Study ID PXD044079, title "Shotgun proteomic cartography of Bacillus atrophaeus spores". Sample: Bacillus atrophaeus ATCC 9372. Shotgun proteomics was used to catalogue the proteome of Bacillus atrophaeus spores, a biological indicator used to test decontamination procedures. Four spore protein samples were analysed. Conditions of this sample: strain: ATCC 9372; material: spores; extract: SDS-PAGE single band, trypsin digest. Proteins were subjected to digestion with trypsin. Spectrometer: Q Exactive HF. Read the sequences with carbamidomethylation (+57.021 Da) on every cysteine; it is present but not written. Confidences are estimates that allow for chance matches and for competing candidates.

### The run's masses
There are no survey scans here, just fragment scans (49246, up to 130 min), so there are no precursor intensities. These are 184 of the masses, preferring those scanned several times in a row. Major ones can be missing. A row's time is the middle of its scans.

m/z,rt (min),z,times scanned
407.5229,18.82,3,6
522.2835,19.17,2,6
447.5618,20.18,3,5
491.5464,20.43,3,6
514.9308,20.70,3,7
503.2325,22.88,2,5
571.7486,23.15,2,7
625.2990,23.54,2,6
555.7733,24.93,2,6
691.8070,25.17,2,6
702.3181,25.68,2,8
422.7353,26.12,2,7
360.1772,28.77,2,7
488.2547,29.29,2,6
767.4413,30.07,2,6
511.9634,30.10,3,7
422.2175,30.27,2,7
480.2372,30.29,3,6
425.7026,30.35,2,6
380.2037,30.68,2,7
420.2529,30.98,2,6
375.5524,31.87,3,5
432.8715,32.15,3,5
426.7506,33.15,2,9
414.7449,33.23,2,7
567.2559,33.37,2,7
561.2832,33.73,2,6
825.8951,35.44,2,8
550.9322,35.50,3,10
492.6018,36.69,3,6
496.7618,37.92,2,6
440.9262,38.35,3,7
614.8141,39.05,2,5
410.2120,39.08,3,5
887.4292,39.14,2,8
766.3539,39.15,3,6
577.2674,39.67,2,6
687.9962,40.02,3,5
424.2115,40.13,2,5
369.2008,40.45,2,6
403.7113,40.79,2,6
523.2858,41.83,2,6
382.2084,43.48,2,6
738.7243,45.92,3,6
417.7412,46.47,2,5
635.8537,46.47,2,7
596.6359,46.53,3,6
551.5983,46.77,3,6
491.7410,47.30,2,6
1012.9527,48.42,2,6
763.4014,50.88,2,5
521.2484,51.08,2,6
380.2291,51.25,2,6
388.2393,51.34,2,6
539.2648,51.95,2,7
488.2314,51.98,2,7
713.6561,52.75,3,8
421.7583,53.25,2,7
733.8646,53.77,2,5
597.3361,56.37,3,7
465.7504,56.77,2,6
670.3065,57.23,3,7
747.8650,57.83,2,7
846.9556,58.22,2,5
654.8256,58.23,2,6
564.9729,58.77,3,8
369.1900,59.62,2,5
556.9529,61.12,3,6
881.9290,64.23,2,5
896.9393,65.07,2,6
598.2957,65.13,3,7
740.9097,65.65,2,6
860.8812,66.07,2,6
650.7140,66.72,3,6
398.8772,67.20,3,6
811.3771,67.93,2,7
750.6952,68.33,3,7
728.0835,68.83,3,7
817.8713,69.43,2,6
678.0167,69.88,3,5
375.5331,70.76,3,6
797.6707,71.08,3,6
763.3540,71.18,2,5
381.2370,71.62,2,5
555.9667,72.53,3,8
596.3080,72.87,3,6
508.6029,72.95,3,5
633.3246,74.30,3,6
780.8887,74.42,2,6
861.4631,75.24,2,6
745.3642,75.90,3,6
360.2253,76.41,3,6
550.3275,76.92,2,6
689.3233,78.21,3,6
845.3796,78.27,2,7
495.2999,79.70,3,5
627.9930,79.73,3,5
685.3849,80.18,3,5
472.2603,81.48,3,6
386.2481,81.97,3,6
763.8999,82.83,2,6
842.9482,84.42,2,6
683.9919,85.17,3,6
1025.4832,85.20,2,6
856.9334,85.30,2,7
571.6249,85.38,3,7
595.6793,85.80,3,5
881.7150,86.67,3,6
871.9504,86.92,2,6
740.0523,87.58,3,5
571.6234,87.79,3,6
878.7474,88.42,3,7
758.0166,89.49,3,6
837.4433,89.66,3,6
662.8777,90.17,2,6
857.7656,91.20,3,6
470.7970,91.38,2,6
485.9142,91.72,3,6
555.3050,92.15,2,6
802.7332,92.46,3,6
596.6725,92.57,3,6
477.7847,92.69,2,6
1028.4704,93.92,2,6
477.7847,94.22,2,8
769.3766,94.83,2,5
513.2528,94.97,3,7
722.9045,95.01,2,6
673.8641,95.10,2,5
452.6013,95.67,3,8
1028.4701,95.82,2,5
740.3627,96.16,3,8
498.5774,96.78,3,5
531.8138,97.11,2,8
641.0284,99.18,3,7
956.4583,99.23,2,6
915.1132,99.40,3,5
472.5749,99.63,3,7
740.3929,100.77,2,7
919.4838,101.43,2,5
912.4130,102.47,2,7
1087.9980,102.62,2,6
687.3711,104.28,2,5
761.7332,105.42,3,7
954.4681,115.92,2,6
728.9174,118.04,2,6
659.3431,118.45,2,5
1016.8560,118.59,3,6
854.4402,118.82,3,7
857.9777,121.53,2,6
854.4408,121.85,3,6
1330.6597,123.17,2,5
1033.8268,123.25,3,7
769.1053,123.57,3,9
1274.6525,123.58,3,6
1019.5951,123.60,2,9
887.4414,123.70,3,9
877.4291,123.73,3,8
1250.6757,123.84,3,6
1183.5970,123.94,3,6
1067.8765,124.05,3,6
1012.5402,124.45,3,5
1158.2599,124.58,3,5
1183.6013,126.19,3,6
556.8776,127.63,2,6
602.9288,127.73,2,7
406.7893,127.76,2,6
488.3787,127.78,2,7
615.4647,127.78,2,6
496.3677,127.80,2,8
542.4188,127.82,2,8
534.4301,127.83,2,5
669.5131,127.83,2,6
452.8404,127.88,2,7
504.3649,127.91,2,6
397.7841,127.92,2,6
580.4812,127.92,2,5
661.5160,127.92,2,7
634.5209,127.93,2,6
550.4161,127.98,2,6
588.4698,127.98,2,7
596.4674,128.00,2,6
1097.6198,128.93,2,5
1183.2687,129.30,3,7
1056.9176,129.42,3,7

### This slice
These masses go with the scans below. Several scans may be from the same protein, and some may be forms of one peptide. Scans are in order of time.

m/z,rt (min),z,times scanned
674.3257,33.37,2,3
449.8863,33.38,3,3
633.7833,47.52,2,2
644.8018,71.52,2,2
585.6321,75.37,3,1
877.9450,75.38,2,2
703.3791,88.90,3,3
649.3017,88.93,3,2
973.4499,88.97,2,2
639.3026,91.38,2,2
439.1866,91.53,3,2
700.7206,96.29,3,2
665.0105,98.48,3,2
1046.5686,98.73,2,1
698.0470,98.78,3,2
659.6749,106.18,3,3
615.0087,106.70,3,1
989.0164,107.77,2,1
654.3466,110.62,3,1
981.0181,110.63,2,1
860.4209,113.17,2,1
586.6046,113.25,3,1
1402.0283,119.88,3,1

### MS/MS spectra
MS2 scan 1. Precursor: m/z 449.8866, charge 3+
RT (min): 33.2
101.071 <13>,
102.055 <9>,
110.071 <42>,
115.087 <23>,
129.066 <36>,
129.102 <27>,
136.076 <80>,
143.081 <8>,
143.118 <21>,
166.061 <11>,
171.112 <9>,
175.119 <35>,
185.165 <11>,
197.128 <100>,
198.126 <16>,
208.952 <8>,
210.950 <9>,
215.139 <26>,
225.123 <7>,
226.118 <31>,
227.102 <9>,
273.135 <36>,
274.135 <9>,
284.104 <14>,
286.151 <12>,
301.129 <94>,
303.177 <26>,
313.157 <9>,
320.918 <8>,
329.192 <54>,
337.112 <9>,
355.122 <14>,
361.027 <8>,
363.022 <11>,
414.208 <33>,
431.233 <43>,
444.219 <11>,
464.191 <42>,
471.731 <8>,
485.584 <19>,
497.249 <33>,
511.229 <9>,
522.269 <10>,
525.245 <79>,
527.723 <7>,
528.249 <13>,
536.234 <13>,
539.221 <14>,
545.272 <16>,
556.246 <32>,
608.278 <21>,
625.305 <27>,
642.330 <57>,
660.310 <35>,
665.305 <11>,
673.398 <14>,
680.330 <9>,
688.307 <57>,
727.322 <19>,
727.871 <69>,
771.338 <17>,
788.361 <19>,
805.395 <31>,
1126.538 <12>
Peak assignments:
175.12: y_1 +R
303.18: y_2 +Q
431.23: y_3 +Q
545.27: y_4 +N
642.33: y_5 +P
805.40: y_6 +Y
471.73: y_7^2+ +H
286.15: y_2-NH3
414.21: y_3-NH3
528.25: y_4-NH3
625.31: y_5-NH3
313.16: y_5-NH3^2+
788.36: y_6-NH3
225.12: b_2-H2O
525.25: b_4-H2O
688.31: b_5-H2O
102.06: a_1
215.14: a_2
464.19: int. YHY
101.07: imm Q
110.07: imm H
136.08: imm Y
Peptide candidates:
1) EIYHYPNQQR (prob. 0.99)
Source protein: Spore copper-dependent laccase (Outer coat) (BATR1942_00660, A0ABN3Z8T9)

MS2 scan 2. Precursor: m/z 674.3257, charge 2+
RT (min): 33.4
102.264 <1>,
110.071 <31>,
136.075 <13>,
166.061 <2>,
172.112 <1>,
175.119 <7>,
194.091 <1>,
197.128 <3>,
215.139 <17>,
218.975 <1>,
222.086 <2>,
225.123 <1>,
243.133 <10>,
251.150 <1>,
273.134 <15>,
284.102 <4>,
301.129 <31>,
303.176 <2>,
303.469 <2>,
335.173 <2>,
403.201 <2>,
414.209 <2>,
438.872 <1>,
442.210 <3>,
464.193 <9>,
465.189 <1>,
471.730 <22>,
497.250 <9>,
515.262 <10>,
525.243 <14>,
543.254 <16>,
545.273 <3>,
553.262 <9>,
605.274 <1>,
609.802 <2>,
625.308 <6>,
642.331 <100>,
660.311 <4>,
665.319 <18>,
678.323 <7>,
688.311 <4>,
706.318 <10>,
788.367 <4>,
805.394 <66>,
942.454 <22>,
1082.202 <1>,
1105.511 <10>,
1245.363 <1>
Same neutral mass as scan 1, in a different charge state and at about the same time. The peaks in common include scan 1's y_1, y_2, y_4, y_5, y_6 and y_7^2+.
Peak assignments:
175.12: y_1 +R
303.18: y_2 +Q
545.27: y_4 +NQ
642.33: y_5 +P
805.39: y_6 +Y
403.20: y_6^2+
942.45: y_7 +H
471.73: y_7^2+
1105.51: y_8 +Y
553.26: y_8^2+
609.80: y_9^2+ +I
243.13: b_2 +EI
543.25: b_4 +YH
706.32: b_5 +Y
414.21: y_3-NH3
625.31: y_5-NH3
788.37: y_6-NH3
225.12: b_2-H2O
525.24: b_4-H2O
688.31: b_5-H2O
215.14: a_2
515.26: a_4
678.32: a_5
665.32: p-H2O^2+
273.13: int. YH-CO
301.13: int. YH
464.19: int. YHY
110.07: imm H
136.08: imm Y
Peptide candidates:
1) EIYHYPNQQR (prob. 0.99)
Source protein: Spore copper-dependent laccase (Outer coat) (BATR1942_00660, A0ABN3Z8T9)

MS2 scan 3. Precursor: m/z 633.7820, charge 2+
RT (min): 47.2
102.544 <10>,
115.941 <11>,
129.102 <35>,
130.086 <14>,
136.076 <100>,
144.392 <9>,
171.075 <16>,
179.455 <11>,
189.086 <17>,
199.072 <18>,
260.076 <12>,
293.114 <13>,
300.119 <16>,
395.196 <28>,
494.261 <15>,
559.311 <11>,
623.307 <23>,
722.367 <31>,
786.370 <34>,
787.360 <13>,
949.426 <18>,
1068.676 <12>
Peak assignments:
395.20: y_3 +TM[+15.9949]K
494.26: y_4 +V
623.31: y_5 +E
786.37: y_6 +Y
949.43: y_7 +Y
129.10: y_1-H2O
130.09: y_1-NH3
559.31: y_5-CH4SO
722.37: y_6-CH4SO
199.07: b_2-H2O
300.12: b_3-H2O
189.09: a_2
293.11: int. YE
136.08: imm Y
Peptide candidates:
1) ESTYYEVTM[+15.9949]K (prob. 0.99)
Source protein: Spore copper-dependent laccase (Outer coat) (BATR1942_00660, A0ABN3Z8T9)

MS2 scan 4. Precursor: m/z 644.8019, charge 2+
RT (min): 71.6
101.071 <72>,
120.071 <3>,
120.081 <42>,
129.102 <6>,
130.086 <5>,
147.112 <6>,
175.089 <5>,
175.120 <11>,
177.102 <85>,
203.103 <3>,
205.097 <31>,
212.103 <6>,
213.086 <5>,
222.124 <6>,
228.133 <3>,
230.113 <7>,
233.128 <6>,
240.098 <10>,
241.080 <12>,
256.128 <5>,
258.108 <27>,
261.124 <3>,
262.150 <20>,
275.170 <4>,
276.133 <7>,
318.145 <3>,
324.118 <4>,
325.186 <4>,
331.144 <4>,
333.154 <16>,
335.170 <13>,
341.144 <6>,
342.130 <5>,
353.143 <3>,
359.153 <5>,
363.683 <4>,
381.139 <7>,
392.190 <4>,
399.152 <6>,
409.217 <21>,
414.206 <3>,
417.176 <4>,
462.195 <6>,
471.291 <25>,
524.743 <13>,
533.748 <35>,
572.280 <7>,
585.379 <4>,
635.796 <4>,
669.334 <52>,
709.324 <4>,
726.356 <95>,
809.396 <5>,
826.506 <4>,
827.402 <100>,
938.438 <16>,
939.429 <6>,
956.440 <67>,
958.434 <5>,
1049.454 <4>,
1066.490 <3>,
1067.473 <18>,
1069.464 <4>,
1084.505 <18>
Peak assignments:
175.12: y_1 +R
262.15: y_2 +S
409.22: y_3 +F
572.28: y_4 +Y
669.33: y_5 +P
335.17: y_5^2+
726.36: y_6 +G
363.68: y_6^2+
827.40: y_7 +T
414.21: y_7^2+
956.44: y_8 +E
1084.51: y_9 +Q
205.10: b_2 +GF
333.15: b_3 +Q
462.20: b_4 +E
392.19: y_3-NH3
709.32: y_6-NH3
809.40: y_7-H2O
938.44: y_8-H2O
939.43: y_8-NH3
1066.49: y_9-H2O
1067.47: y_9-NH3
533.75: y_9-H2O^2+
177.10: a_2
635.80: p-H2O^2+
230.11: int. QE-CO
233.13: int. PY-CO
240.10: int. QE-H2O
256.13: int. TGP
258.11: int. QE
261.12: int. PY
276.13: int. FQ
318.15: int. GPY
341.14: int. QET-H2O
359.15: int. QET
101.07: imm Q
120.08: imm F
Peptide candidates:
1) GFQETGPYFSR (prob. 0.99)
Source protein: Spore copper-dependent laccase (Outer coat) (BATR1942_00660, A0ABN3Z8T9)

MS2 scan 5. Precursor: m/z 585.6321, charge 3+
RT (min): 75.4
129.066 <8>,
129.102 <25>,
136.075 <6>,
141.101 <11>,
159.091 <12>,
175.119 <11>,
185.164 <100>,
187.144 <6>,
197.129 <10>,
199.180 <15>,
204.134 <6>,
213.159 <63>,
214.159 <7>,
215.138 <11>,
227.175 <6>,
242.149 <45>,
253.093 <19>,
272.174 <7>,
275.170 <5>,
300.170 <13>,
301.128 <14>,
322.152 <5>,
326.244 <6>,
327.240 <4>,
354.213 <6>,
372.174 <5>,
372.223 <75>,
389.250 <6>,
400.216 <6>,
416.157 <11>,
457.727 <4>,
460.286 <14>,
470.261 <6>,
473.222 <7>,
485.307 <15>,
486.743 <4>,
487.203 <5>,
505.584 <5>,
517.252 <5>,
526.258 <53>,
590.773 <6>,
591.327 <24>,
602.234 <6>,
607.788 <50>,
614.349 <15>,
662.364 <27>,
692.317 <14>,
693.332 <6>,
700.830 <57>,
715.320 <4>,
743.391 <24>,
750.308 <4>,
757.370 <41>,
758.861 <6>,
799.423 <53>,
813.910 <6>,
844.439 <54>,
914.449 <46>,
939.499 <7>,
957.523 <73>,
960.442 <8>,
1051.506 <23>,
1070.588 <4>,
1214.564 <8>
Peak assignments:
175.12: y_1 +R
389.25: y_3 +LT
460.29: y_4 +A
591.33: y_5 +M
662.36: y_6 +A
799.42: y_7 +H
400.22: y_7^2+
914.45: y_8 +D
457.73: y_8^2+
1051.51: y_9 +H
526.26: y_9^2+
1214.56: y_10 +Y
607.79: y_10^2+
700.83: y_11^2+ +W
757.37: y_12^2+ +L
813.91: y_13^2+ +I
129.07: b_2 +GA
242.15: b_3 +I
372.22: y_3-NH3
517.25: y_9-H2O^2+
692.32: y_11-NH3^2+
187.14: int. LT-CO
197.13: int. LT-H2O
199.18: int. IL-CO
215.14: int. LT
227.18: int. IL
253.09: int. HD
272.17: int. LW-CO
300.17: int. LW
301.13: int. YH
416.16: int. YHD
602.23: int. WYHD
136.08: imm Y
159.09: imm W
Peptide candidates:
1) GAILWYHDHAMALTR (prob. 0.99)
Source protein: Spore copper-dependent laccase (Outer coat) (BATR1942_00660, A0ABN3Z8T9)
Another precursor seems to contribute: VILTEELPAGK, 2+, precursor 585.34. Ions: y_2 204.13, b_2 213.16, y_3 275.17, b_3 326.24, y_5 485.31, y_6 614.35, y_7 743.39, y_8 844.44, y_9 957.52

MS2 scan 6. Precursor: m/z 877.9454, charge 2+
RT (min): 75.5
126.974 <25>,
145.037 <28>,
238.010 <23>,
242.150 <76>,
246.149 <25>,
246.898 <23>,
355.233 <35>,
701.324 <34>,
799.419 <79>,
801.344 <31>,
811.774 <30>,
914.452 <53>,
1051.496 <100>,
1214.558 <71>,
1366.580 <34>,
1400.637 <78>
Same neutral mass as scan 5, in a different charge state and at about the same time. Shared peaks include scan 5's b_3, y_7, y_8, y_9 and y_10.
Peak assignments:
799.42: y_7
914.45: y_8 +D
1051.50: y_9 +H
1214.56: y_10 +Y
1400.64: y_11 +W
242.15: b_3 +GAI
355.23: b_4 +L
Peptide candidates:
1) GAILWYHDHAMALTR (prob. 0.90)
Source protein: Spore copper-dependent laccase (Outer coat) (BATR1942_00660, A0ABN3Z8T9)

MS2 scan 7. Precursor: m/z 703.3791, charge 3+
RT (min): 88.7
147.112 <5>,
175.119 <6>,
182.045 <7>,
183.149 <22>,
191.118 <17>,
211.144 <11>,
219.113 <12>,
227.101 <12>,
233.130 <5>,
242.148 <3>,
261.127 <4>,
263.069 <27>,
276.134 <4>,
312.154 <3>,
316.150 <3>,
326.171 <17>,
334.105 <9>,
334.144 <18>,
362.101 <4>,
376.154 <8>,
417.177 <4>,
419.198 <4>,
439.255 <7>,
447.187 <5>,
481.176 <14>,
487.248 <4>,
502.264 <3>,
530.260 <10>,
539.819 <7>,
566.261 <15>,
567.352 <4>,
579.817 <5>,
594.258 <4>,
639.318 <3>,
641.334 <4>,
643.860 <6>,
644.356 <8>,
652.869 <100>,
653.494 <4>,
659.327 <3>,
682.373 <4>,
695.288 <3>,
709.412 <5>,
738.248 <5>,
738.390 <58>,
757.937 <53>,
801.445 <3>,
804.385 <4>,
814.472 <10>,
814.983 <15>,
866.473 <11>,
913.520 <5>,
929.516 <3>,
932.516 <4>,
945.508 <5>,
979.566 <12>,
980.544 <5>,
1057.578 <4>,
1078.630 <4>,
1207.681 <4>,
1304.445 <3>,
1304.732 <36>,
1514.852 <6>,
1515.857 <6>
Peak assignments:
147.11: y_1 +K
641.33: y_5
738.39: y_6 +P
866.47: y_7 +K
979.57: y_8 +L
1078.63: y_9 +V
539.82: y_9^2+
1207.68: y_10 +E
1304.73: y_11 +P
652.87: y_11^2+
709.41: y_12^2+ +I
1514.85: y_13 +P
757.94: y_13^2+
814.47: y_14^2+ +L
945.51: y_16^2+ +DM[+15.9949]
219.11: b_2 +FA
334.14: b_3 +D
481.18: b_4 +M[+15.9949]
594.26: b_5 +L
804.39: b_7 +PI
487.25: y_4-NH3
643.86: y_11-H2O^2+
644.36: y_11-NH3^2+
417.18: b_4-CH4SO
530.26: b_5-CH4SO
191.12: a_2
566.26: a_5
183.15: int. LP-CO
211.14: int. LP
227.10: int. PE
233.13: int. M[+15.9949]L-CO
261.13: int. M[+15.9949]L
263.07: int. DM[+15.9949]
326.17: int. PEV
334.11: int. ADM[+15.9949]
376.15: int. DM[+15.9949]L
439.26: int. IPEV
447.19: int. ADM[+15.9949]L
567.35: int. PEVLK
1515.86: y_13 isotope
Peptide candidates:
1) FADM[+15.9949]LPIPEVLKPHQQTK (prob. 0.99)
Source protein: Spore copper-dependent laccase (Outer coat) (BATR1942_00660, A0ABN3Z8T9)

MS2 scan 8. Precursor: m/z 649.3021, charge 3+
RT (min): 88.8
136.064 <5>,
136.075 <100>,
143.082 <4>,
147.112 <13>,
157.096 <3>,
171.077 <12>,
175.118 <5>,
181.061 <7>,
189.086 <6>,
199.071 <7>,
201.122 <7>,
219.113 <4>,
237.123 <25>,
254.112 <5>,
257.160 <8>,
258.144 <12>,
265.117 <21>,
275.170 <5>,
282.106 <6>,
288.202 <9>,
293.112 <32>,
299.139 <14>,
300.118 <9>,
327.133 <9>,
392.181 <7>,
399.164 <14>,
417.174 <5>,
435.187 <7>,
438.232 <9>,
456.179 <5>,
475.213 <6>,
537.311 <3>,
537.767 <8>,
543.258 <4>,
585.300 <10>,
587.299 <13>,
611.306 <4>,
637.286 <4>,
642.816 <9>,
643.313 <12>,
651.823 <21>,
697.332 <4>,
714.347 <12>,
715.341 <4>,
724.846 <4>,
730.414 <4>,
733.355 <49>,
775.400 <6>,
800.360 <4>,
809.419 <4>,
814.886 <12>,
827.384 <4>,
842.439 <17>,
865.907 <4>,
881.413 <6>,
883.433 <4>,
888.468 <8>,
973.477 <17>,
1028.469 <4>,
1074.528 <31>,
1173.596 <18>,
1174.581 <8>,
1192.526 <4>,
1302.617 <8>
Peak assignments:
147.11: y_1 +K
275.17: y_2 +Q
438.23: y_3 +Y
585.30: y_4 +F
714.35: y_5 +E
842.44: y_6 +K
973.48: y_7 +M
1074.53: y_8 +T
537.77: y_8^2+
1173.60: y_9 +V
587.30: y_9^2+
651.82: y_10^2+ +E
733.36: y_11^2+ +Y
814.89: y_12^2+ +Y
257.16: y_2-H2O
258.14: y_2-NH3
642.82: y_10-H2O^2+
643.31: y_10-NH3^2+
724.85: y_11-NH3^2+
199.07: b_2-H2O
300.12: b_3-H2O
189.09: a_2
201.12: int. VT
237.12: int. TY-CO
265.12: int. TY
293.11: int. YE
299.14: int. YY-CO
327.13: int. YY
392.18: int. YEV
136.08: imm Y
Peptide candidates:
1) ESTYYEVTMKEFYQK (prob. 0.99)
Source protein: Spore copper-dependent laccase (Outer coat) (BATR1942_00660, A0ABN3Z8T9)

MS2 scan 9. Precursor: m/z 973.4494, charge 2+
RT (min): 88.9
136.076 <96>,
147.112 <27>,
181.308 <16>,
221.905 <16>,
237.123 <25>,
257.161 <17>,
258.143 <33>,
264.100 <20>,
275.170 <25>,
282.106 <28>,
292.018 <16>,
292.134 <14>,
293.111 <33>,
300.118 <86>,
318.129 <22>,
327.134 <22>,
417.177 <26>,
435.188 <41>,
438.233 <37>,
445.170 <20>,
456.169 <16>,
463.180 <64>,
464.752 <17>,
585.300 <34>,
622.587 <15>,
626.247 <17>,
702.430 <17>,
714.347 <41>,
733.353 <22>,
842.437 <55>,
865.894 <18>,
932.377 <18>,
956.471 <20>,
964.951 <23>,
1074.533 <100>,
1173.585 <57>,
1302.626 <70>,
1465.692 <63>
Same neutral mass as scan 8, in a different charge state and at about the same time. Shared peaks include that scan's y_2, y_3, y_4, y_5, y_6, y_8, y_9 and y_11^2+.
Peak assignments:
147.11: y_1 +K
275.17: y_2 +Q
438.23: y_3 +Y
585.30: y_4 +F
714.35: y_5 +E
842.44: y_6 +K
1074.53: y_8 +TM
1173.59: y_9 +V
1302.63: y_10 +E
1465.69: y_11 +Y
733.35: y_11^2+
318.13: b_3 +EST
257.16: y_2-H2O
258.14: y_2-NH3
300.12: b_3-H2O
463.18: b_4-H2O
626.25: b_5-H2O
293.11: int. YE
327.13: int. YY
136.08: imm Y
Peptide candidates:
1) ESTYYEVTMKEFYQK (prob. 0.99)
Source protein: Spore copper-dependent laccase (Outer coat) (BATR1942_00660, A0ABN3Z8T9)

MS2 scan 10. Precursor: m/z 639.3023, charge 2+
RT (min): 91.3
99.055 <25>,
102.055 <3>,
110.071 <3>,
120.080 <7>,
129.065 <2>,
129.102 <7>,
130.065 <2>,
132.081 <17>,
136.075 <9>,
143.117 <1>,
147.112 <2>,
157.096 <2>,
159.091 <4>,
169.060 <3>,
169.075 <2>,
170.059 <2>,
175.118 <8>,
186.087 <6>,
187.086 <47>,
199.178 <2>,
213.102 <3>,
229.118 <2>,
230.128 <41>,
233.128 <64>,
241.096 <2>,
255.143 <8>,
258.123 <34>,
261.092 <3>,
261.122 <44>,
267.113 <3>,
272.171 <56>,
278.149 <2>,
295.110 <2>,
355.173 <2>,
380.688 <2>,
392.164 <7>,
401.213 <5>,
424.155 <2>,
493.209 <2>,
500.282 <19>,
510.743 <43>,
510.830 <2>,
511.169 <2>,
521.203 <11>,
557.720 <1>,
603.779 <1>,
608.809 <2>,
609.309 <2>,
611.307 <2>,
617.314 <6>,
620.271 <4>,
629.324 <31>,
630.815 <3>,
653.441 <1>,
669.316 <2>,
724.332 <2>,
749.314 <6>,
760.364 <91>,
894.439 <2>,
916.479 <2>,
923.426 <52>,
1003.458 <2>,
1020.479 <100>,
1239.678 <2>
Peak assignments:
175.12: y_1 +R
272.17: y_2 +P
401.21: y_3 +E
500.28: y_4 +V
629.32: y_5 +E
760.36: y_6 +M
380.69: y_6^2+
923.43: y_7 +Y
1020.48: y_8 +P
510.74: y_8^2+
603.78: y_9^2+ +W
258.12: b_2 +AW
355.17: b_3 +P
255.14: y_2-NH3
611.31: y_5-H2O
1003.46: y_8-NH3
230.13: a_2
229.12: int. EV
233.13: int. PY-CO
261.09: int. ME
261.12: int. PY
267.11: int. YM-CO
295.11: int. YM
392.16: int. PYM
424.16: int. YME
521.20: int. PYME
620.27: int. PYMEV
749.31: int. PYMEVE
102.06: imm E
136.08: imm Y
159.09: imm W
Peptide candidates:
1) AWPYMEVEPR (prob. 0.99)
Source protein: Spore copper-dependent laccase (Outer coat) (BATR1942_00660, A0ABN3Z8T9)

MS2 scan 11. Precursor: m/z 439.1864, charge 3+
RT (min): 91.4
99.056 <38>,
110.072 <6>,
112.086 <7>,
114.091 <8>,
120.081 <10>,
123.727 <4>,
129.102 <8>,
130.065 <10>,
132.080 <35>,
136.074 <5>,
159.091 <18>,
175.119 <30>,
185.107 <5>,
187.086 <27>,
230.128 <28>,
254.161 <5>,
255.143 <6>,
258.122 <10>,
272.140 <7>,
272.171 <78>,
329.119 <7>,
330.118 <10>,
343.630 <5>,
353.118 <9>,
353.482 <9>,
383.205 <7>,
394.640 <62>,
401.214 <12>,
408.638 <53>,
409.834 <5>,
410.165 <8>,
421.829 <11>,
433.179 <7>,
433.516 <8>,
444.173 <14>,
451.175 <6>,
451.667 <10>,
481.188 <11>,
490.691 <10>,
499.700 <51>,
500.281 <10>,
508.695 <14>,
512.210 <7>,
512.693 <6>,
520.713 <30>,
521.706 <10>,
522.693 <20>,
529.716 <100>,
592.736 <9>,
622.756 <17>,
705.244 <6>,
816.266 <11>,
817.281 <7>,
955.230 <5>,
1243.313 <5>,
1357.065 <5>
Compared with scan 10, the neutral mass is about 37.95 Da heavier. Shared peaks include scan 10's b_2, y_1, y_2, y_3 and y_4. Moved by the same mass, divided by the ion's charge: that scan's y_8^2+ to 529.72, y_9^2+ to 622.76.
Peak assignments:
175.12: y_1 +R
272.17: y_2 +P
401.21: y_3 +E
500.28: y_4 +V
481.19: y_7^2+ +YME[+37.9469]
529.72: y_8^2+ +P
353.48: y_8^3+
622.76: y_9^2+ +W
258.12: b_2 +AW
816.27: b_6
254.16: y_2-H2O
255.14: y_2-NH3
383.21: y_3-H2O
520.71: y_8-H2O^2+
230.13: a_2
433.18: p-H2O^3+
112.09: imm R-NH3
136.07: imm Y
159.09: imm W
433.52: p-H2O^3+ isotope
Peptide candidates:
1) AWPYMEVEPR, carrying a calcium ion in place of two protons (+37.947 Da) at an undetermined site (prob. 0.90)
Source protein: Spore copper-dependent laccase (Outer coat) (BATR1942_00660, A0ABN3Z8T9)

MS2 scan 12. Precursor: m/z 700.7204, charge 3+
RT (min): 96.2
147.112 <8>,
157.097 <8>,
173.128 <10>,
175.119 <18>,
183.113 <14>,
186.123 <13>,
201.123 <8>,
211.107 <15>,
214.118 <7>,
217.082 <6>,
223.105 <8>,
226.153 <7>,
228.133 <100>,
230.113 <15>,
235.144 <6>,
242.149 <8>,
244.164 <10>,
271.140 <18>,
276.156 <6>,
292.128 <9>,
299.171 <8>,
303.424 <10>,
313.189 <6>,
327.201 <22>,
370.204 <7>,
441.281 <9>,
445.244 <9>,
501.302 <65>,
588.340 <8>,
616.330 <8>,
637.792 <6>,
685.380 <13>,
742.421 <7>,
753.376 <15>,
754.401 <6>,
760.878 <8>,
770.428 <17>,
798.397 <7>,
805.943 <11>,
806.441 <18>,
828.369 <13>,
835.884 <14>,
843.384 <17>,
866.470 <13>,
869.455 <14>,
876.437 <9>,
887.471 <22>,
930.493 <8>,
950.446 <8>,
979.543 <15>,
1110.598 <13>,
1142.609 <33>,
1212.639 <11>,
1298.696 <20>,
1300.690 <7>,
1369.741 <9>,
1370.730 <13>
Peak assignments:
147.11: y_1 +K
276.16: y_2 +E
501.30: y_4 +PK
616.33: y_5 +D
753.38: y_6 +H
866.47: y_7 +I
979.54: y_8 +I
1142.61: y_9 +Y
1298.70: y_11 +GV
1369.74: y_12 +A
685.38: y_12^2+
770.43: y_14^2+ +GL
805.94: y_15^2+ +A
887.47: y_16^2+ +Y
228.13: b_2 +LN
327.20: b_3 +V
242.15: y_4-H2O^2+
211.11: b_2-NH3
157.10: int. GV
186.12: int. NV-CO
214.12: int. NV
226.15: int. PK
292.13: int. YAG
299.17: int. GLAG
806.44: y_15^2+ isotope
Peptide candidates:
1) LNVYAGLAGVYIIHDPKEK (prob. 0.99)
Source protein: Spore copper-dependent laccase (Outer coat) (BATR1942_00660, A0ABN3Z8T9)

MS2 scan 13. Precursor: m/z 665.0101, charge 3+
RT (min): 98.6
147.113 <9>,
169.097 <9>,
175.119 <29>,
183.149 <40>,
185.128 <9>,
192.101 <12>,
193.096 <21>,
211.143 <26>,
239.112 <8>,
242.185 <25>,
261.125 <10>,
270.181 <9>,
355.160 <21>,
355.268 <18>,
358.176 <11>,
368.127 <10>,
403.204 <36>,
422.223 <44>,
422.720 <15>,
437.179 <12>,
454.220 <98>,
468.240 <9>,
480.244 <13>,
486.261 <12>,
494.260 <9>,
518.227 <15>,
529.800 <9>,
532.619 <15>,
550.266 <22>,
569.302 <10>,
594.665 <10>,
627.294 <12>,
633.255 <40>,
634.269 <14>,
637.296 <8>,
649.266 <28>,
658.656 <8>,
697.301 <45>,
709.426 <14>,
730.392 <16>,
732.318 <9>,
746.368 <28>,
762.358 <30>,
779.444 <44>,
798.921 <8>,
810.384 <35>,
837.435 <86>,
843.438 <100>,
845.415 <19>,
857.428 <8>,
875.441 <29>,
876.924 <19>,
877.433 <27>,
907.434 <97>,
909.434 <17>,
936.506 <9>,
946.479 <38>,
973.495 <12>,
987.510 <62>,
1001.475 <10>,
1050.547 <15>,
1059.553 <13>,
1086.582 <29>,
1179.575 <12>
Peak assignments:
175.12: y_1 +R
437.18: y_3 +M[+15.9949]D
550.27: y_4 +I
697.30: y_5 +M[+15.9949]
810.38: y_6 +L
907.43: y_7 +P
454.22: y_7^2+
242.19: b_2 +LK
355.27: b_3 +L
709.43: b_7
987.51: b_9 +YD
494.26: b_9^2+
1086.58: b_10 +V
422.22: y_7-CH4SO^2+
843.44: b_15-H2O^2+
169.10: int. PA
183.15: int. LP-CO
211.14: int. LP
261.13: int. LM[+15.9949]
355.16: int. PAGE
358.18: int. PLM[+15.9949]
518.23: int. PAGEY
Peptide candidates:
1) LKLPAGEYDVPLM[+15.9949]IM[+15.9949]DR (prob. 0.99)
Source protein: Spore copper-dependent laccase (Outer coat) (BATR1942_00660, A0ABN3Z8T9)

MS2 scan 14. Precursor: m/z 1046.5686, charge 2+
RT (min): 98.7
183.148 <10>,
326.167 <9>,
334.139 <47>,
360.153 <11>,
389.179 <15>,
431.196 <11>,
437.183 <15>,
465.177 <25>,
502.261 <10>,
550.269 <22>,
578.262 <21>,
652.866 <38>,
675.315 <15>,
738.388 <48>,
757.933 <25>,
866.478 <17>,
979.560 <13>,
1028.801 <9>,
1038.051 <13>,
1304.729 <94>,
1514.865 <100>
Relative to scan 7, this peptide measures about 15.99 Da lighter. Shared peaks include that scan's b_3, y_6, y_7, y_8, y_11, y_11^2+, y_13 and y_13^2+. Shifted by that mass: that scan's b_4 to 465.18, b_5 to 578.26.
Peak assignments:
738.39: y_6
866.48: y_7 +K
979.56: y_8 +L
1304.73: y_11 +PEV
652.87: y_11^2+
1514.87: y_13 +PI
757.93: y_13^2+
334.14: b_3 +FAD
465.18: b_4 +M
578.26: b_5 +L
675.32: b_6 +P
437.18: a_4
550.27: a_5
1038.05: p-NH3^2+
431.20: int. ADML
Peptide candidates:
1) FADMLPIPEVLKPHQQTK (prob. 0.90)
Source protein: Spore copper-dependent laccase (Outer coat) (BATR1942_00660, A0ABN3Z8T9)

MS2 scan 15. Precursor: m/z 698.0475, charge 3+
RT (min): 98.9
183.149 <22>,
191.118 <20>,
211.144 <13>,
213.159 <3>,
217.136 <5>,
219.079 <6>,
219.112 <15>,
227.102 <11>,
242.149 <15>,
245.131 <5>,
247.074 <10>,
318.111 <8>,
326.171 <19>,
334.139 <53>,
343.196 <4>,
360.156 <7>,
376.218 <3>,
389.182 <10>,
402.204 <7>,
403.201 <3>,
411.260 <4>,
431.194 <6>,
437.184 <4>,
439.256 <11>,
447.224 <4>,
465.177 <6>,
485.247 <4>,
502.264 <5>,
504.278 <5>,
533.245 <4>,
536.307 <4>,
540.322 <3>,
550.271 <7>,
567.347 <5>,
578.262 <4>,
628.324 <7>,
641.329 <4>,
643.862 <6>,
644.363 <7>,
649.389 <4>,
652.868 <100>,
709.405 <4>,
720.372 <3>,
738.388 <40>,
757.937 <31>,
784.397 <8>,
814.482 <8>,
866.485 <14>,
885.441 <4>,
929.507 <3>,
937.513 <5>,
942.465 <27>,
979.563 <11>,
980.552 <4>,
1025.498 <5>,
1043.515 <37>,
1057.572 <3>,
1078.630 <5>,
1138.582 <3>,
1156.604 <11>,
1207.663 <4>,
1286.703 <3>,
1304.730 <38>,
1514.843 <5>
Same neutral mass as scan 14, at another charge and at about the same time. Recurring here: scan 14's b_5, y_6, y_7, y_8, y_11, y_11^2+, y_13 and y_13^2+.
Peak assignments:
376.22: y_3 +QTK
504.28: y_4 +Q
641.33: y_5 +H
738.39: y_6 +P
866.49: y_7 +K
979.56: y_8 +L
1078.63: y_9 +V
1207.66: y_10 +E
1304.73: y_11 +P
652.87: y_11^2+
709.41: y_12^2+ +I
1514.84: y_13 +P
757.94: y_13^2+
814.48: y_14^2+ +L
937.51: y_16^2+ +DM
219.11: b_2 +FA
334.14: b_3 +D
465.18: b_4 +M
578.26: b_5 +L
885.44: b_8 +PIP
720.37: y_6-H2O
1286.70: y_11-H2O
643.86: y_11-H2O^2+
644.36: y_11-NH3^2+
191.12: a_2
437.18: a_4
550.27: a_5
183.15: int. LP-CO
211.14: int. LP
213.16: int. VL
217.14: int. ML-CO
219.08: int. DM-CO
227.10: int. PE
245.13: int. ML
247.07: int. DM
318.11: int. ADM
326.17: int. PEV
360.16: int. DML
431.19: int. ADML
439.26: int. IPEV
536.31: int. PIPEV
567.35: int. PEVLK
649.39: int. PIPEVL
Peptide candidates:
1) FADMLPIPEVLKPHQQTK (prob. 0.99)
Source protein: Spore copper-dependent laccase (Outer coat) (BATR1942_00660, A0ABN3Z8T9)

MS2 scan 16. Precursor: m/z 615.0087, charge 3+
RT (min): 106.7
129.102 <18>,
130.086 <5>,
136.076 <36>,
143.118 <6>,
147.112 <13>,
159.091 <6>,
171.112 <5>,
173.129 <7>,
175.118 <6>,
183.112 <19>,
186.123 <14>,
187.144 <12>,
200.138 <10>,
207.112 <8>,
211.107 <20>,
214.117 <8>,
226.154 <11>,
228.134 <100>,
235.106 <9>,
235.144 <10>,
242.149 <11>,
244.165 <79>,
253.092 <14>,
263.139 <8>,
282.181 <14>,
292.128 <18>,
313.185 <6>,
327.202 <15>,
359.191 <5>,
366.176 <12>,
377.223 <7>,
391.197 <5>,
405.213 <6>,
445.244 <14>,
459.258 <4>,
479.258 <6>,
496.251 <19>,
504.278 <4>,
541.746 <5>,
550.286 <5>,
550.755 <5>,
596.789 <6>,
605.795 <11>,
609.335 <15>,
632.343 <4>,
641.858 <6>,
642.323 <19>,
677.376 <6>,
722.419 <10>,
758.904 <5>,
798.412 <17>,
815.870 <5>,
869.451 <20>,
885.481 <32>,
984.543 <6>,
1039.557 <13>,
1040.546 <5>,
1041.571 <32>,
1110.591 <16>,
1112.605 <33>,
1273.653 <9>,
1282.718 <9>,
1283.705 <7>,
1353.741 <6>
Against scan 12, the neutral mass is about 257.14 Da lighter. Shared peaks include that scan's b_2, b_3 and y_1. Moved by the same mass: that scan's y_4 to 244.17 (y_2 here), y_5 to 359.19 (y_3 here), y_6 to 496.25 (y_4 here), y_7 to 609.34 (y_5 here), y_8 to 722.42 (y_6 here).
Peak assignments:
147.11: y_1 +K
244.17: y_2 +P
359.19: y_3 +D
496.25: y_4 +H
609.34: y_5 +I
722.42: y_6 +I
885.48: y_7 +Y
984.54: y_8 +V
1041.57: y_9 +G
1112.61: y_10 +A
1282.72: y_12 +GL
641.86: y_12^2+
1353.74: y_13 +A
677.38: y_13^2+
758.90: y_14^2+ +Y
228.13: b_2 +LN
327.20: b_3 +V
129.10: y_1-H2O
130.09: y_1-NH3
226.15: y_2-H2O
211.11: b_2-NH3
200.14: a_2
143.12: int. GL-CO
171.11: int. GL
186.12: int. NV-CO
207.11: int. YA-CO
214.12: int. NV
235.11: int. YA
235.14: int. VY-CO
242.15: int. AGL
253.09: int. HD
263.14: int. VY
292.13: int. YAG
313.19: int. AGLA
366.18: int. IHD
391.20: int. VYAG
405.21: int. YAGL
479.26: int. IIHD
136.08: imm Y
Peptide candidates:
1) LNVYAGLAGVYIIHDPK (prob. 0.99)
Source protein: Spore copper-dependent laccase (Outer coat) (BATR1942_00660, A0ABN3Z8T9)

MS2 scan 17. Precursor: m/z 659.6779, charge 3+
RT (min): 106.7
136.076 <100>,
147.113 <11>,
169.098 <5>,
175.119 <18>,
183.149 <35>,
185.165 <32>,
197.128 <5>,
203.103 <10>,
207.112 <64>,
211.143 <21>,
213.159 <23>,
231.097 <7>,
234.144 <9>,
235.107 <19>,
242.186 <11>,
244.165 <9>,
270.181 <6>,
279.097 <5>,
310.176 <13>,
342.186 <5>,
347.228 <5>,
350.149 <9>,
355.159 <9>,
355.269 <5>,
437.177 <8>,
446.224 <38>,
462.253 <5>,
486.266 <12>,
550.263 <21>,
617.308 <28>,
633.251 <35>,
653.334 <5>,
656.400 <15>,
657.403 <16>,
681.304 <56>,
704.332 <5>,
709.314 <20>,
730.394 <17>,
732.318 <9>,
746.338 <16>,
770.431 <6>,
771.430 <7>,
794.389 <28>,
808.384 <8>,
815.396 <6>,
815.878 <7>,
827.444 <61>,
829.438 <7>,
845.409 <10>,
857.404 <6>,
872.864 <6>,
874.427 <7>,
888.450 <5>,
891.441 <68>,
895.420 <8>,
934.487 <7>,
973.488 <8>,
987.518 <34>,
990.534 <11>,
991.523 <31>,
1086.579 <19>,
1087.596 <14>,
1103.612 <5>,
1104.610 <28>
Relative to scan 13, the neutral mass is about 16.00 Da lighter. The peaks in common include that scan's b_2, b_3, b_9, b_10, y_1, y_3 and y_4. Moved by the same mass, divided by the ion's charge: that scan's y_5 to 681.30, y_6 to 794.39, y_7 to 891.44, y_7^2+ to 446.22.
Peak assignments:
175.12: y_1 +R
437.18: y_3 +M[+15.9949]D
550.26: y_4 +I
681.30: y_5 +M
794.39: y_6 +L
891.44: y_7 +P
446.22: y_7^2+
242.19: b_2 +LK
355.27: b_3 +L
987.52: b_9
1086.58: b_10 +V
486.27: y_4-CH4SO
617.31: y_5-CH4SO
730.39: y_6-CH4SO
827.44: y_7-CH4SO
973.49: y_8-NH3
342.19: int. PLM
355.16: int. PAGE
633.25: int. PAGEYD
136.08: imm Y
Peptide candidates:
1) LKLPAGEYDVPLMIM[+15.9949]DR (prob. 0.99)
Source protein: Spore copper-dependent laccase (Outer coat) (BATR1942_00660, A0ABN3Z8T9)

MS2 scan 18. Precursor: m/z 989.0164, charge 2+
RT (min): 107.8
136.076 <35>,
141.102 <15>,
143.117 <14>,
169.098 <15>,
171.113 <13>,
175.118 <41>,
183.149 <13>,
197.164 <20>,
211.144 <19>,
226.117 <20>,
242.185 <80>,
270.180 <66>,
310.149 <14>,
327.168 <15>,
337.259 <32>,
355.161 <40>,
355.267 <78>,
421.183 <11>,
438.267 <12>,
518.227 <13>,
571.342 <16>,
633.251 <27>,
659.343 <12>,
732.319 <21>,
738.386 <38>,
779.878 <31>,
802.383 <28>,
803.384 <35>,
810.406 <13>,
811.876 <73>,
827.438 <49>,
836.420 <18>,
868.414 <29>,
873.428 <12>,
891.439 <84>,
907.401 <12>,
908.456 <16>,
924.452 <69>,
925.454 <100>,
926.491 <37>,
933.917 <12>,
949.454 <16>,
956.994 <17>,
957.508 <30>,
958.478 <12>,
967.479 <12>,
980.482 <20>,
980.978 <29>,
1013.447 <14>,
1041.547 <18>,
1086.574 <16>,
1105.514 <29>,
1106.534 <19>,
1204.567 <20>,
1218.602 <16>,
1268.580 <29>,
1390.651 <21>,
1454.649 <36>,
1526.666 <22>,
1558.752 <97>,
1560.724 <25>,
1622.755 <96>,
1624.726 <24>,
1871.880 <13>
Same neutral mass as scan 17, at another charge. A modification may sit on another residue here, which would move the fragments between the two sites. Shared peaks include scan 17's b_2, b_3, b_10, y_1 and y_7.
Peak assignments:
175.12: y_1 +R
421.18: y_3 +MD
891.44: y_7
1105.51: y_9 +DV
1268.58: y_10 +Y
1454.65: y_12 +GE
1622.76: y_14 +PA
811.88: y_14^2+
868.41: y_15^2+ +L
242.19: b_2 +LK
355.27: b_3 +L
1086.57: b_10
827.44: y_7-CH4SO
873.43: y_7-H2O
1390.65: y_12-CH4SO
1558.75: y_14-CH4SO
779.88: y_14-CH4SO^2+
836.42: y_15-CH4SO^2+
337.26: b_3-H2O
980.48: p-NH3^2+
226.12: int. PAG
355.16: int. PAGE
633.25: int. PAGEYD
136.08: imm Y
980.98: p-NH3^2+ isotope
Peptide candidates:
1) LKLPAGEYDVPLM[+15.9949]IMDR (prob. 0.85)
2) LKLPAGEYDVPLMIM[+15.9949]DR (prob. 0.05)
The peaks do not settle the modification site.
Source protein: Spore copper-dependent laccase (Outer coat) (BATR1942_00660, A0ABN3Z8T9)

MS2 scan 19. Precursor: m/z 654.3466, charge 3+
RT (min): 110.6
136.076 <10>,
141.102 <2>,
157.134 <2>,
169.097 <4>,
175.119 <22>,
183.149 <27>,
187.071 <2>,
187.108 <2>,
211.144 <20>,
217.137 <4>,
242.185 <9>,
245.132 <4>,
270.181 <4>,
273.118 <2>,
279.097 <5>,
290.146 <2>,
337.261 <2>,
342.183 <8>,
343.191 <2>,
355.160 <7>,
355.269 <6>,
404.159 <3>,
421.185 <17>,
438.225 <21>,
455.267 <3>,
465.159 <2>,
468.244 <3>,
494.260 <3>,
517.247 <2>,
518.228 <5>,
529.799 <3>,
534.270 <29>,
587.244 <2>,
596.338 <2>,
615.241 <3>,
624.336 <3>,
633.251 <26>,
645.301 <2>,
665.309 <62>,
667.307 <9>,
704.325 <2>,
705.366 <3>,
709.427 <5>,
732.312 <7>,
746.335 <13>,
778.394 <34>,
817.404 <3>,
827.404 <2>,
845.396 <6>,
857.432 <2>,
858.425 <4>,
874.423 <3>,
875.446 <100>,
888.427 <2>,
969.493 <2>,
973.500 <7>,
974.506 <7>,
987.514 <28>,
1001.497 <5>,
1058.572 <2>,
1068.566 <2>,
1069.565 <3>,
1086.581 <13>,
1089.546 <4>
Compared with scan 17, the neutral mass is about 15.99 Da lighter. The peaks in common include scan 17's b_2, b_3, b_9, b_10 and y_1. Moved by the same mass: scan 17's y_3 to 421.19, y_4 to 534.27, y_5 to 665.31, y_6 to 778.39, y_7 to 875.45.
Peak assignments:
175.12: y_1 +R
290.15: y_2 +D
421.19: y_3 +M
534.27: y_4 +I
665.31: y_5 +M
778.39: y_6 +L
875.45: y_7 +P
438.23: y_7^2+
974.51: y_8 +V
1089.55: y_9 +D
242.19: b_2 +LK
355.27: b_3 +L
709.43: b_7
987.51: b_9 +YD
494.26: b_9^2+
1086.58: b_10 +V
273.12: y_2-NH3
404.16: y_3-NH3
517.25: y_4-NH3
857.43: y_7-H2O
858.43: y_7-NH3
337.26: b_3-H2O
969.49: b_9-H2O
1068.57: b_10-H2O
141.10: int. PA-CO
169.10: int. PA
183.15: int. LP-CO
187.07: int. GE
211.14: int. LP
217.14: int. LM-CO
245.13: int. LM
279.10: int. YD
342.18: int. PLM
355.16: int. PAGE
455.27: int. PLMI
465.16: int. GEYD
633.25: int. PAGEYD
136.08: imm Y
1069.57: b_10-H2O isotope
Peptide candidates:
1) LKLPAGEYDVPLMIMDR (prob. 0.99)
Source protein: Spore copper-dependent laccase (Outer coat) (BATR1942_00660, A0ABN3Z8T9)

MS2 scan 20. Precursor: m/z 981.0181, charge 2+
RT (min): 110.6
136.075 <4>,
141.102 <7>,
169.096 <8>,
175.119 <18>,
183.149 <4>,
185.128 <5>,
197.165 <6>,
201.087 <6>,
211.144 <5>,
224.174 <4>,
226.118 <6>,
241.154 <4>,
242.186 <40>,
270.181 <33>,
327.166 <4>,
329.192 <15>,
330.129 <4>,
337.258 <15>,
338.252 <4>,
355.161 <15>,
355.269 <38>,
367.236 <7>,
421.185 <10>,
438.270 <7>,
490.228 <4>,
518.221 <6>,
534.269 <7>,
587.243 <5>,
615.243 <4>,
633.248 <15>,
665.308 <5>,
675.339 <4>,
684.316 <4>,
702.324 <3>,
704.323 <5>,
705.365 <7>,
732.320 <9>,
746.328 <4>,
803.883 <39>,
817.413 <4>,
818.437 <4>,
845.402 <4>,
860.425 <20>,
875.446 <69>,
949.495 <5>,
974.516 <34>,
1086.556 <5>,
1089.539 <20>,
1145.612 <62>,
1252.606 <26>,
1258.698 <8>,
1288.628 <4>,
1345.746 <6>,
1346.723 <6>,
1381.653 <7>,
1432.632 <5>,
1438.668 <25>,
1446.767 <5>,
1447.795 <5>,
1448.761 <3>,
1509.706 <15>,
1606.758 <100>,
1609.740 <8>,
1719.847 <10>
Same neutral mass as scan 19, at another charge and at about the same time. The peaks in common include that scan's b_3, y_1, y_3, y_4, y_5, y_7, y_8 and y_9.
Peak assignments:
175.12: y_1 +R
421.19: y_3 +MD
534.27: y_4 +I
665.31: y_5 +M
875.45: y_7 +PL
974.52: y_8 +V
1089.54: y_9 +D
1252.61: y_10 +Y
1381.65: y_11 +E
1438.67: y_12 +G
1509.71: y_13 +A
1606.76: y_14 +P
803.88: y_14^2+
1719.85: y_15 +L
860.43: y_15^2+
242.19: b_2 +LK
355.27: b_3 +L
224.17: b_2-H2O
337.26: b_3-H2O
141.10: int. PA-CO
169.10: int. PA
183.15: int. LP-CO
211.14: int. LP
226.12: int. PAG
355.16: int. PAGE
518.22: int. PAGEY
633.25: int. PAGEYD
136.08: imm Y
Peptide candidates:
1) LKLPAGEYDVPLMIMDR (prob. 0.99)
Source protein: Spore copper-dependent laccase (Outer coat) (BATR1942_00660, A0ABN3Z8T9)

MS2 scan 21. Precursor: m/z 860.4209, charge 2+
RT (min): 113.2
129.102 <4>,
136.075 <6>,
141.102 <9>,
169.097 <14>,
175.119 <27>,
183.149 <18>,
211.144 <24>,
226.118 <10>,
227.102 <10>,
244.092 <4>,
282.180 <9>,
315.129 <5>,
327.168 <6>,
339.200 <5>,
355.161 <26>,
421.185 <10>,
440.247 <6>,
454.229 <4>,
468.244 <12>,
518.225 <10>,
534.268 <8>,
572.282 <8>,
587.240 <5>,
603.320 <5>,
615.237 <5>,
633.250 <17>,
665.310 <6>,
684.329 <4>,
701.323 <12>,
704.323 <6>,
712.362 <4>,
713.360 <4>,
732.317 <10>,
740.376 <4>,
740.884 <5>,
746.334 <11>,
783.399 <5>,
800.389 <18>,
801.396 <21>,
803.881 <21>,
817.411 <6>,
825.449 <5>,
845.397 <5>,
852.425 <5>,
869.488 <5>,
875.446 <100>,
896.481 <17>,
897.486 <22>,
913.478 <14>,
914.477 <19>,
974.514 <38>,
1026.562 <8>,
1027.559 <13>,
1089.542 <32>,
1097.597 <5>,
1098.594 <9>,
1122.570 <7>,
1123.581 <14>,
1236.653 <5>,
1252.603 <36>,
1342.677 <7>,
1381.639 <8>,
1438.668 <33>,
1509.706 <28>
Relative to scan 19, this peptide measures about 241.19 Da lighter. Recurring here: that scan's y_1, y_3, y_4, y_5, y_7, y_8 and y_9. Moved by the same mass: that scan's b_7 to 468.24 (b_5 here), b_9 to 746.33 (b_7 here), b_10 to 845.40 (b_8 here).
Peak assignments:
175.12: y_1 +R
421.19: y_3 +MD
534.27: y_4 +I
665.31: y_5 +M
875.45: y_7 +PL
974.51: y_8 +V
1089.54: y_9 +D
1252.60: y_10 +Y
1381.64: y_11 +E
1438.67: y_12 +G
1509.71: y_13 +A
803.88: y_14^2+ +P
211.14: b_2 +LP
282.18: b_3 +A
339.20: b_4 +G
468.24: b_5 +E
746.33: b_7 +YD
845.40: b_8 +V
183.15: a_2
440.25: a_5
817.41: a_8
141.10: int. PA-CO
169.10: int. PA
226.12: int. PAG
355.16: int. PAGE
518.23: int. PAGEY
633.25: int. PAGEYD
136.08: imm Y
Peptide candidates:
1) LPAGEYDVPLMIMDR (prob. 0.90)
Source protein: Spore copper-dependent laccase (Outer coat) (BATR1942_00660, A0ABN3Z8T9)
Another precursor seems to contribute: LPERSELAPEINEALIVEFYSR, 3+, precursor 859.12. Ions: y_4 572.28, y_5 701.32, b_6 712.36, y_6 800.39, b_7 825.45, b_8 896.48, y_7 913.48, y_8 1026.56, y_9 1097.60, b_10 1122.57

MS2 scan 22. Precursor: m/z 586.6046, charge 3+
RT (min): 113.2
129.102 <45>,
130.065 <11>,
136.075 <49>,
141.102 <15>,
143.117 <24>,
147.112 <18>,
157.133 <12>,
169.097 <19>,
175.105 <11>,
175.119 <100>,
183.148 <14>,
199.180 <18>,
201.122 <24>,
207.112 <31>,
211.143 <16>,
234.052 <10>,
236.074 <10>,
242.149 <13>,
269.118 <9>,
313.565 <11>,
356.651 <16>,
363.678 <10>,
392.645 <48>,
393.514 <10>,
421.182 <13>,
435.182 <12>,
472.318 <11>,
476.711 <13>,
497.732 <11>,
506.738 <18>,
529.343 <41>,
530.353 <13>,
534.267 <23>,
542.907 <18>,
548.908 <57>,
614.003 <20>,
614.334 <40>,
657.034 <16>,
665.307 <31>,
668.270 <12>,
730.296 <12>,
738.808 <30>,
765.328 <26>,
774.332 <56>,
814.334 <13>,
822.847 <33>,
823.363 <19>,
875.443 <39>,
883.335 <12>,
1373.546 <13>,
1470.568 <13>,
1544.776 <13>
Relative to scan 21, the neutral mass is about 37.96 Da heavier. Shared peaks include that scan's b_2, y_1, y_3, y_4, y_5 and y_7. Shifted by that mass, divided by the ion's charge: that scan's y_14^2+ to 822.85.
Peak assignments:
175.12: y_1 +R
421.18: y_3 +MD
534.27: y_4 +I
665.31: y_5 +M
875.44: y_7 +PL
738.81: y_12^2+
774.33: y_13^2+ +A
822.85: y_14^2+ +P
548.91: y_14^3+
211.14: b_2 +LP
730.30: y_12-NH3^2+
765.33: y_13-H2O^2+
814.33: y_14-NH3^2+
183.15: a_2
136.08: imm Y
Peptide candidates:
1) LPAGEYDVPLMIMDR with a potassium ion in place of a proton (+37.956 Da) (unlocalised) (prob. 0.90)
Source protein: Spore copper-dependent laccase (Outer coat) (BATR1942_00660, A0ABN3Z8T9)

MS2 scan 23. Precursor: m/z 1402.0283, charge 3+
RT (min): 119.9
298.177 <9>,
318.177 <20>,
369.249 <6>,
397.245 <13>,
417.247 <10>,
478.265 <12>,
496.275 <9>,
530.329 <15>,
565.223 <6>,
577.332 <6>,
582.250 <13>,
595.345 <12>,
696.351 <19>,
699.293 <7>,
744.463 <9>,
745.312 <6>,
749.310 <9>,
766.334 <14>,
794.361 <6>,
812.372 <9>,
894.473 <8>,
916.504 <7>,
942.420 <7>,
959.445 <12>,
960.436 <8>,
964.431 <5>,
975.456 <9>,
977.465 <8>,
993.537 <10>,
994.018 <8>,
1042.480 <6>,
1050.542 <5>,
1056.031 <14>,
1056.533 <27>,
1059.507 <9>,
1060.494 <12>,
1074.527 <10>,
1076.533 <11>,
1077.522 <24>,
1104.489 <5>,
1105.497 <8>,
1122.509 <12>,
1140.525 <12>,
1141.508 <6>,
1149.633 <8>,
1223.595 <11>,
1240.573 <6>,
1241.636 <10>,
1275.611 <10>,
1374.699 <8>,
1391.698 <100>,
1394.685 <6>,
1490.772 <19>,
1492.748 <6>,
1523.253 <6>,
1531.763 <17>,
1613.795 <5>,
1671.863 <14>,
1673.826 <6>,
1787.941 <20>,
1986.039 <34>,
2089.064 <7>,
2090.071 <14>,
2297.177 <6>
Peak assignments:
318.18: y_3 +NGK
417.25: y_4 +V
530.33: y_5 +L
744.46: y_7 +TI
916.50: y_9 +GD
1076.53: y_10 +C
1223.60: y_11 +F
1391.70: y_13 +PA
696.35: y_13^2+
1490.77: y_14 +V
1787.94: y_17 +PSI
894.47: y_17^2+
1986.04: y_19 +PT
993.54: y_19^2+
1531.76: y_30^2+
977.47: b_9
1140.53: b_10 +Y
1059.51: y_10-NH3
1523.25: y_30-NH3^2+
699.29: b_7-H2O
812.37: b_8-H2O
959.45: b_9-H2O
960.44: b_9-NH3
1122.51: b_10-H2O
298.18: int. PSI
397.25: int. PSIV
496.28: int. PSPTL
582.25: int. PSGPEN
595.35: int. PTPSIV
Peptide candidates:
1) TINEDGSLFYPSGPENPSPTLPTPSIVPAFCGDTILVNGK with an M+2 precursor (prob. 0.85)
2) anything else (prob. 0.15)
Source protein: Spore copper-dependent laccase (Outer coat) (BATR1942_00660, A0ABN3Z8T9)

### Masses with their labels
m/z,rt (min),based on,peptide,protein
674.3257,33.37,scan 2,EIYHYPNQQR,Spore copper-dependent laccase (Outer coat) (A0ABN3Z8T9)
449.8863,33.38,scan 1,EIYHYPNQQR,Spore copper-dependent laccase (Outer coat) (A0ABN3Z8T9)
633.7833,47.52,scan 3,ESTYYEVTM[+15.9949]K,Spore copper-dependent laccase (Outer coat) (A0ABN3Z8T9)
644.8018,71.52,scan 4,GFQETGPYFSR,Spore copper-dependent laccase (Outer coat) (A0ABN3Z8T9)
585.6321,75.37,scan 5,GAILWYHDHAMALTR,Spore copper-dependent laccase (Outer coat) (A0ABN3Z8T9)
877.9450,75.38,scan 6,GAILWYHDHAMALTR,Spore copper-dependent laccase (Outer coat) (A0ABN3Z8T9)
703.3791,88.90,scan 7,FADM[+15.9949]LPIPEVLKPHQQTK,Spore copper-dependent laccase (Outer coat) (A0ABN3Z8T9)
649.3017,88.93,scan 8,ESTYYEVTMKEFYQK,Spore copper-dependent laccase (Outer coat) (A0ABN3Z8T9)
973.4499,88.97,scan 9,ESTYYEVTMKEFYQK,Spore copper-dependent laccase (Outer coat) (A0ABN3Z8T9)
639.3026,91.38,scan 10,AWPYMEVEPR,Spore copper-dependent laccase (Outer coat) (A0ABN3Z8T9)
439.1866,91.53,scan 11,AWPYMEVEPR with a calcium ion in place of two protons (+37.947 Da); the site is not settled,Spore copper-dependent laccase (Outer coat) (A0ABN3Z8T9)
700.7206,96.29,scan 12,LNVYAGLAGVYIIHDPKEK,Spore copper-dependent laccase (Outer coat) (A0ABN3Z8T9)
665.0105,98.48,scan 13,LKLPAGEYDVPLM[+15.9949]IM[+15.9949]DR,Spore copper-dependent laccase (Outer coat) (A0ABN3Z8T9)
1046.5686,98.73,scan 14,FADMLPIPEVLKPHQQTK,Spore copper-dependent laccase (Outer coat) (A0ABN3Z8T9)
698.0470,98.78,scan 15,FADMLPIPEVLKPHQQTK,Spore copper-dependent laccase (Outer coat) (A0ABN3Z8T9)
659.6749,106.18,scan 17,LKLPAGEYDVPLMIM[+15.9949]DR,Spore copper-dependent laccase (Outer coat) (A0ABN3Z8T9)
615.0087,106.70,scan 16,LNVYAGLAGVYIIHDPK,Spore copper-dependent laccase (Outer coat) (A0ABN3Z8T9)
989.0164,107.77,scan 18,LKLPAGEYDVPLM[+15.9949]IMDR (site uncertain),Spore copper-dependent laccase (Outer coat) (A0ABN3Z8T9)
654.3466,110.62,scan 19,LKLPAGEYDVPLMIMDR,Spore copper-dependent laccase (Outer coat) (A0ABN3Z8T9)
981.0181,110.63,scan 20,LKLPAGEYDVPLMIMDR,Spore copper-dependent laccase (Outer coat) (A0ABN3Z8T9)
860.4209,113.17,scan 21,LPAGEYDVPLMIMDR,Spore copper-dependent laccase (Outer coat) (A0ABN3Z8T9)
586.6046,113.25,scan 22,"LPAGEYDVPLMIMDR plus a potassium ion in place of a proton (+37.956 Da), site not determined",Spore copper-dependent laccase (Outer coat) (A0ABN3Z8T9)
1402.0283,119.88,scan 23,TINEDGSLFYPSGPENPSPTLPTPSIVPAFCGDTILVNGK with an M+2 precursor,Spore copper-dependent laccase (Outer coat) (A0ABN3Z8T9)

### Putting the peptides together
- Scans 1, 2, 3, 4, 5, 6, 7, 8, 9, 10, 11, 12, 13, 14, 15, 16, 17, 18, 19, 20, 21, 22 and 23: 12 peptides of Spore copper-dependent laccase (Outer coat) (BATR1942_00660, A0ABN3Z8T9). These scans cover residues 6-38, 126-180 and 182-248 of its 513 residues.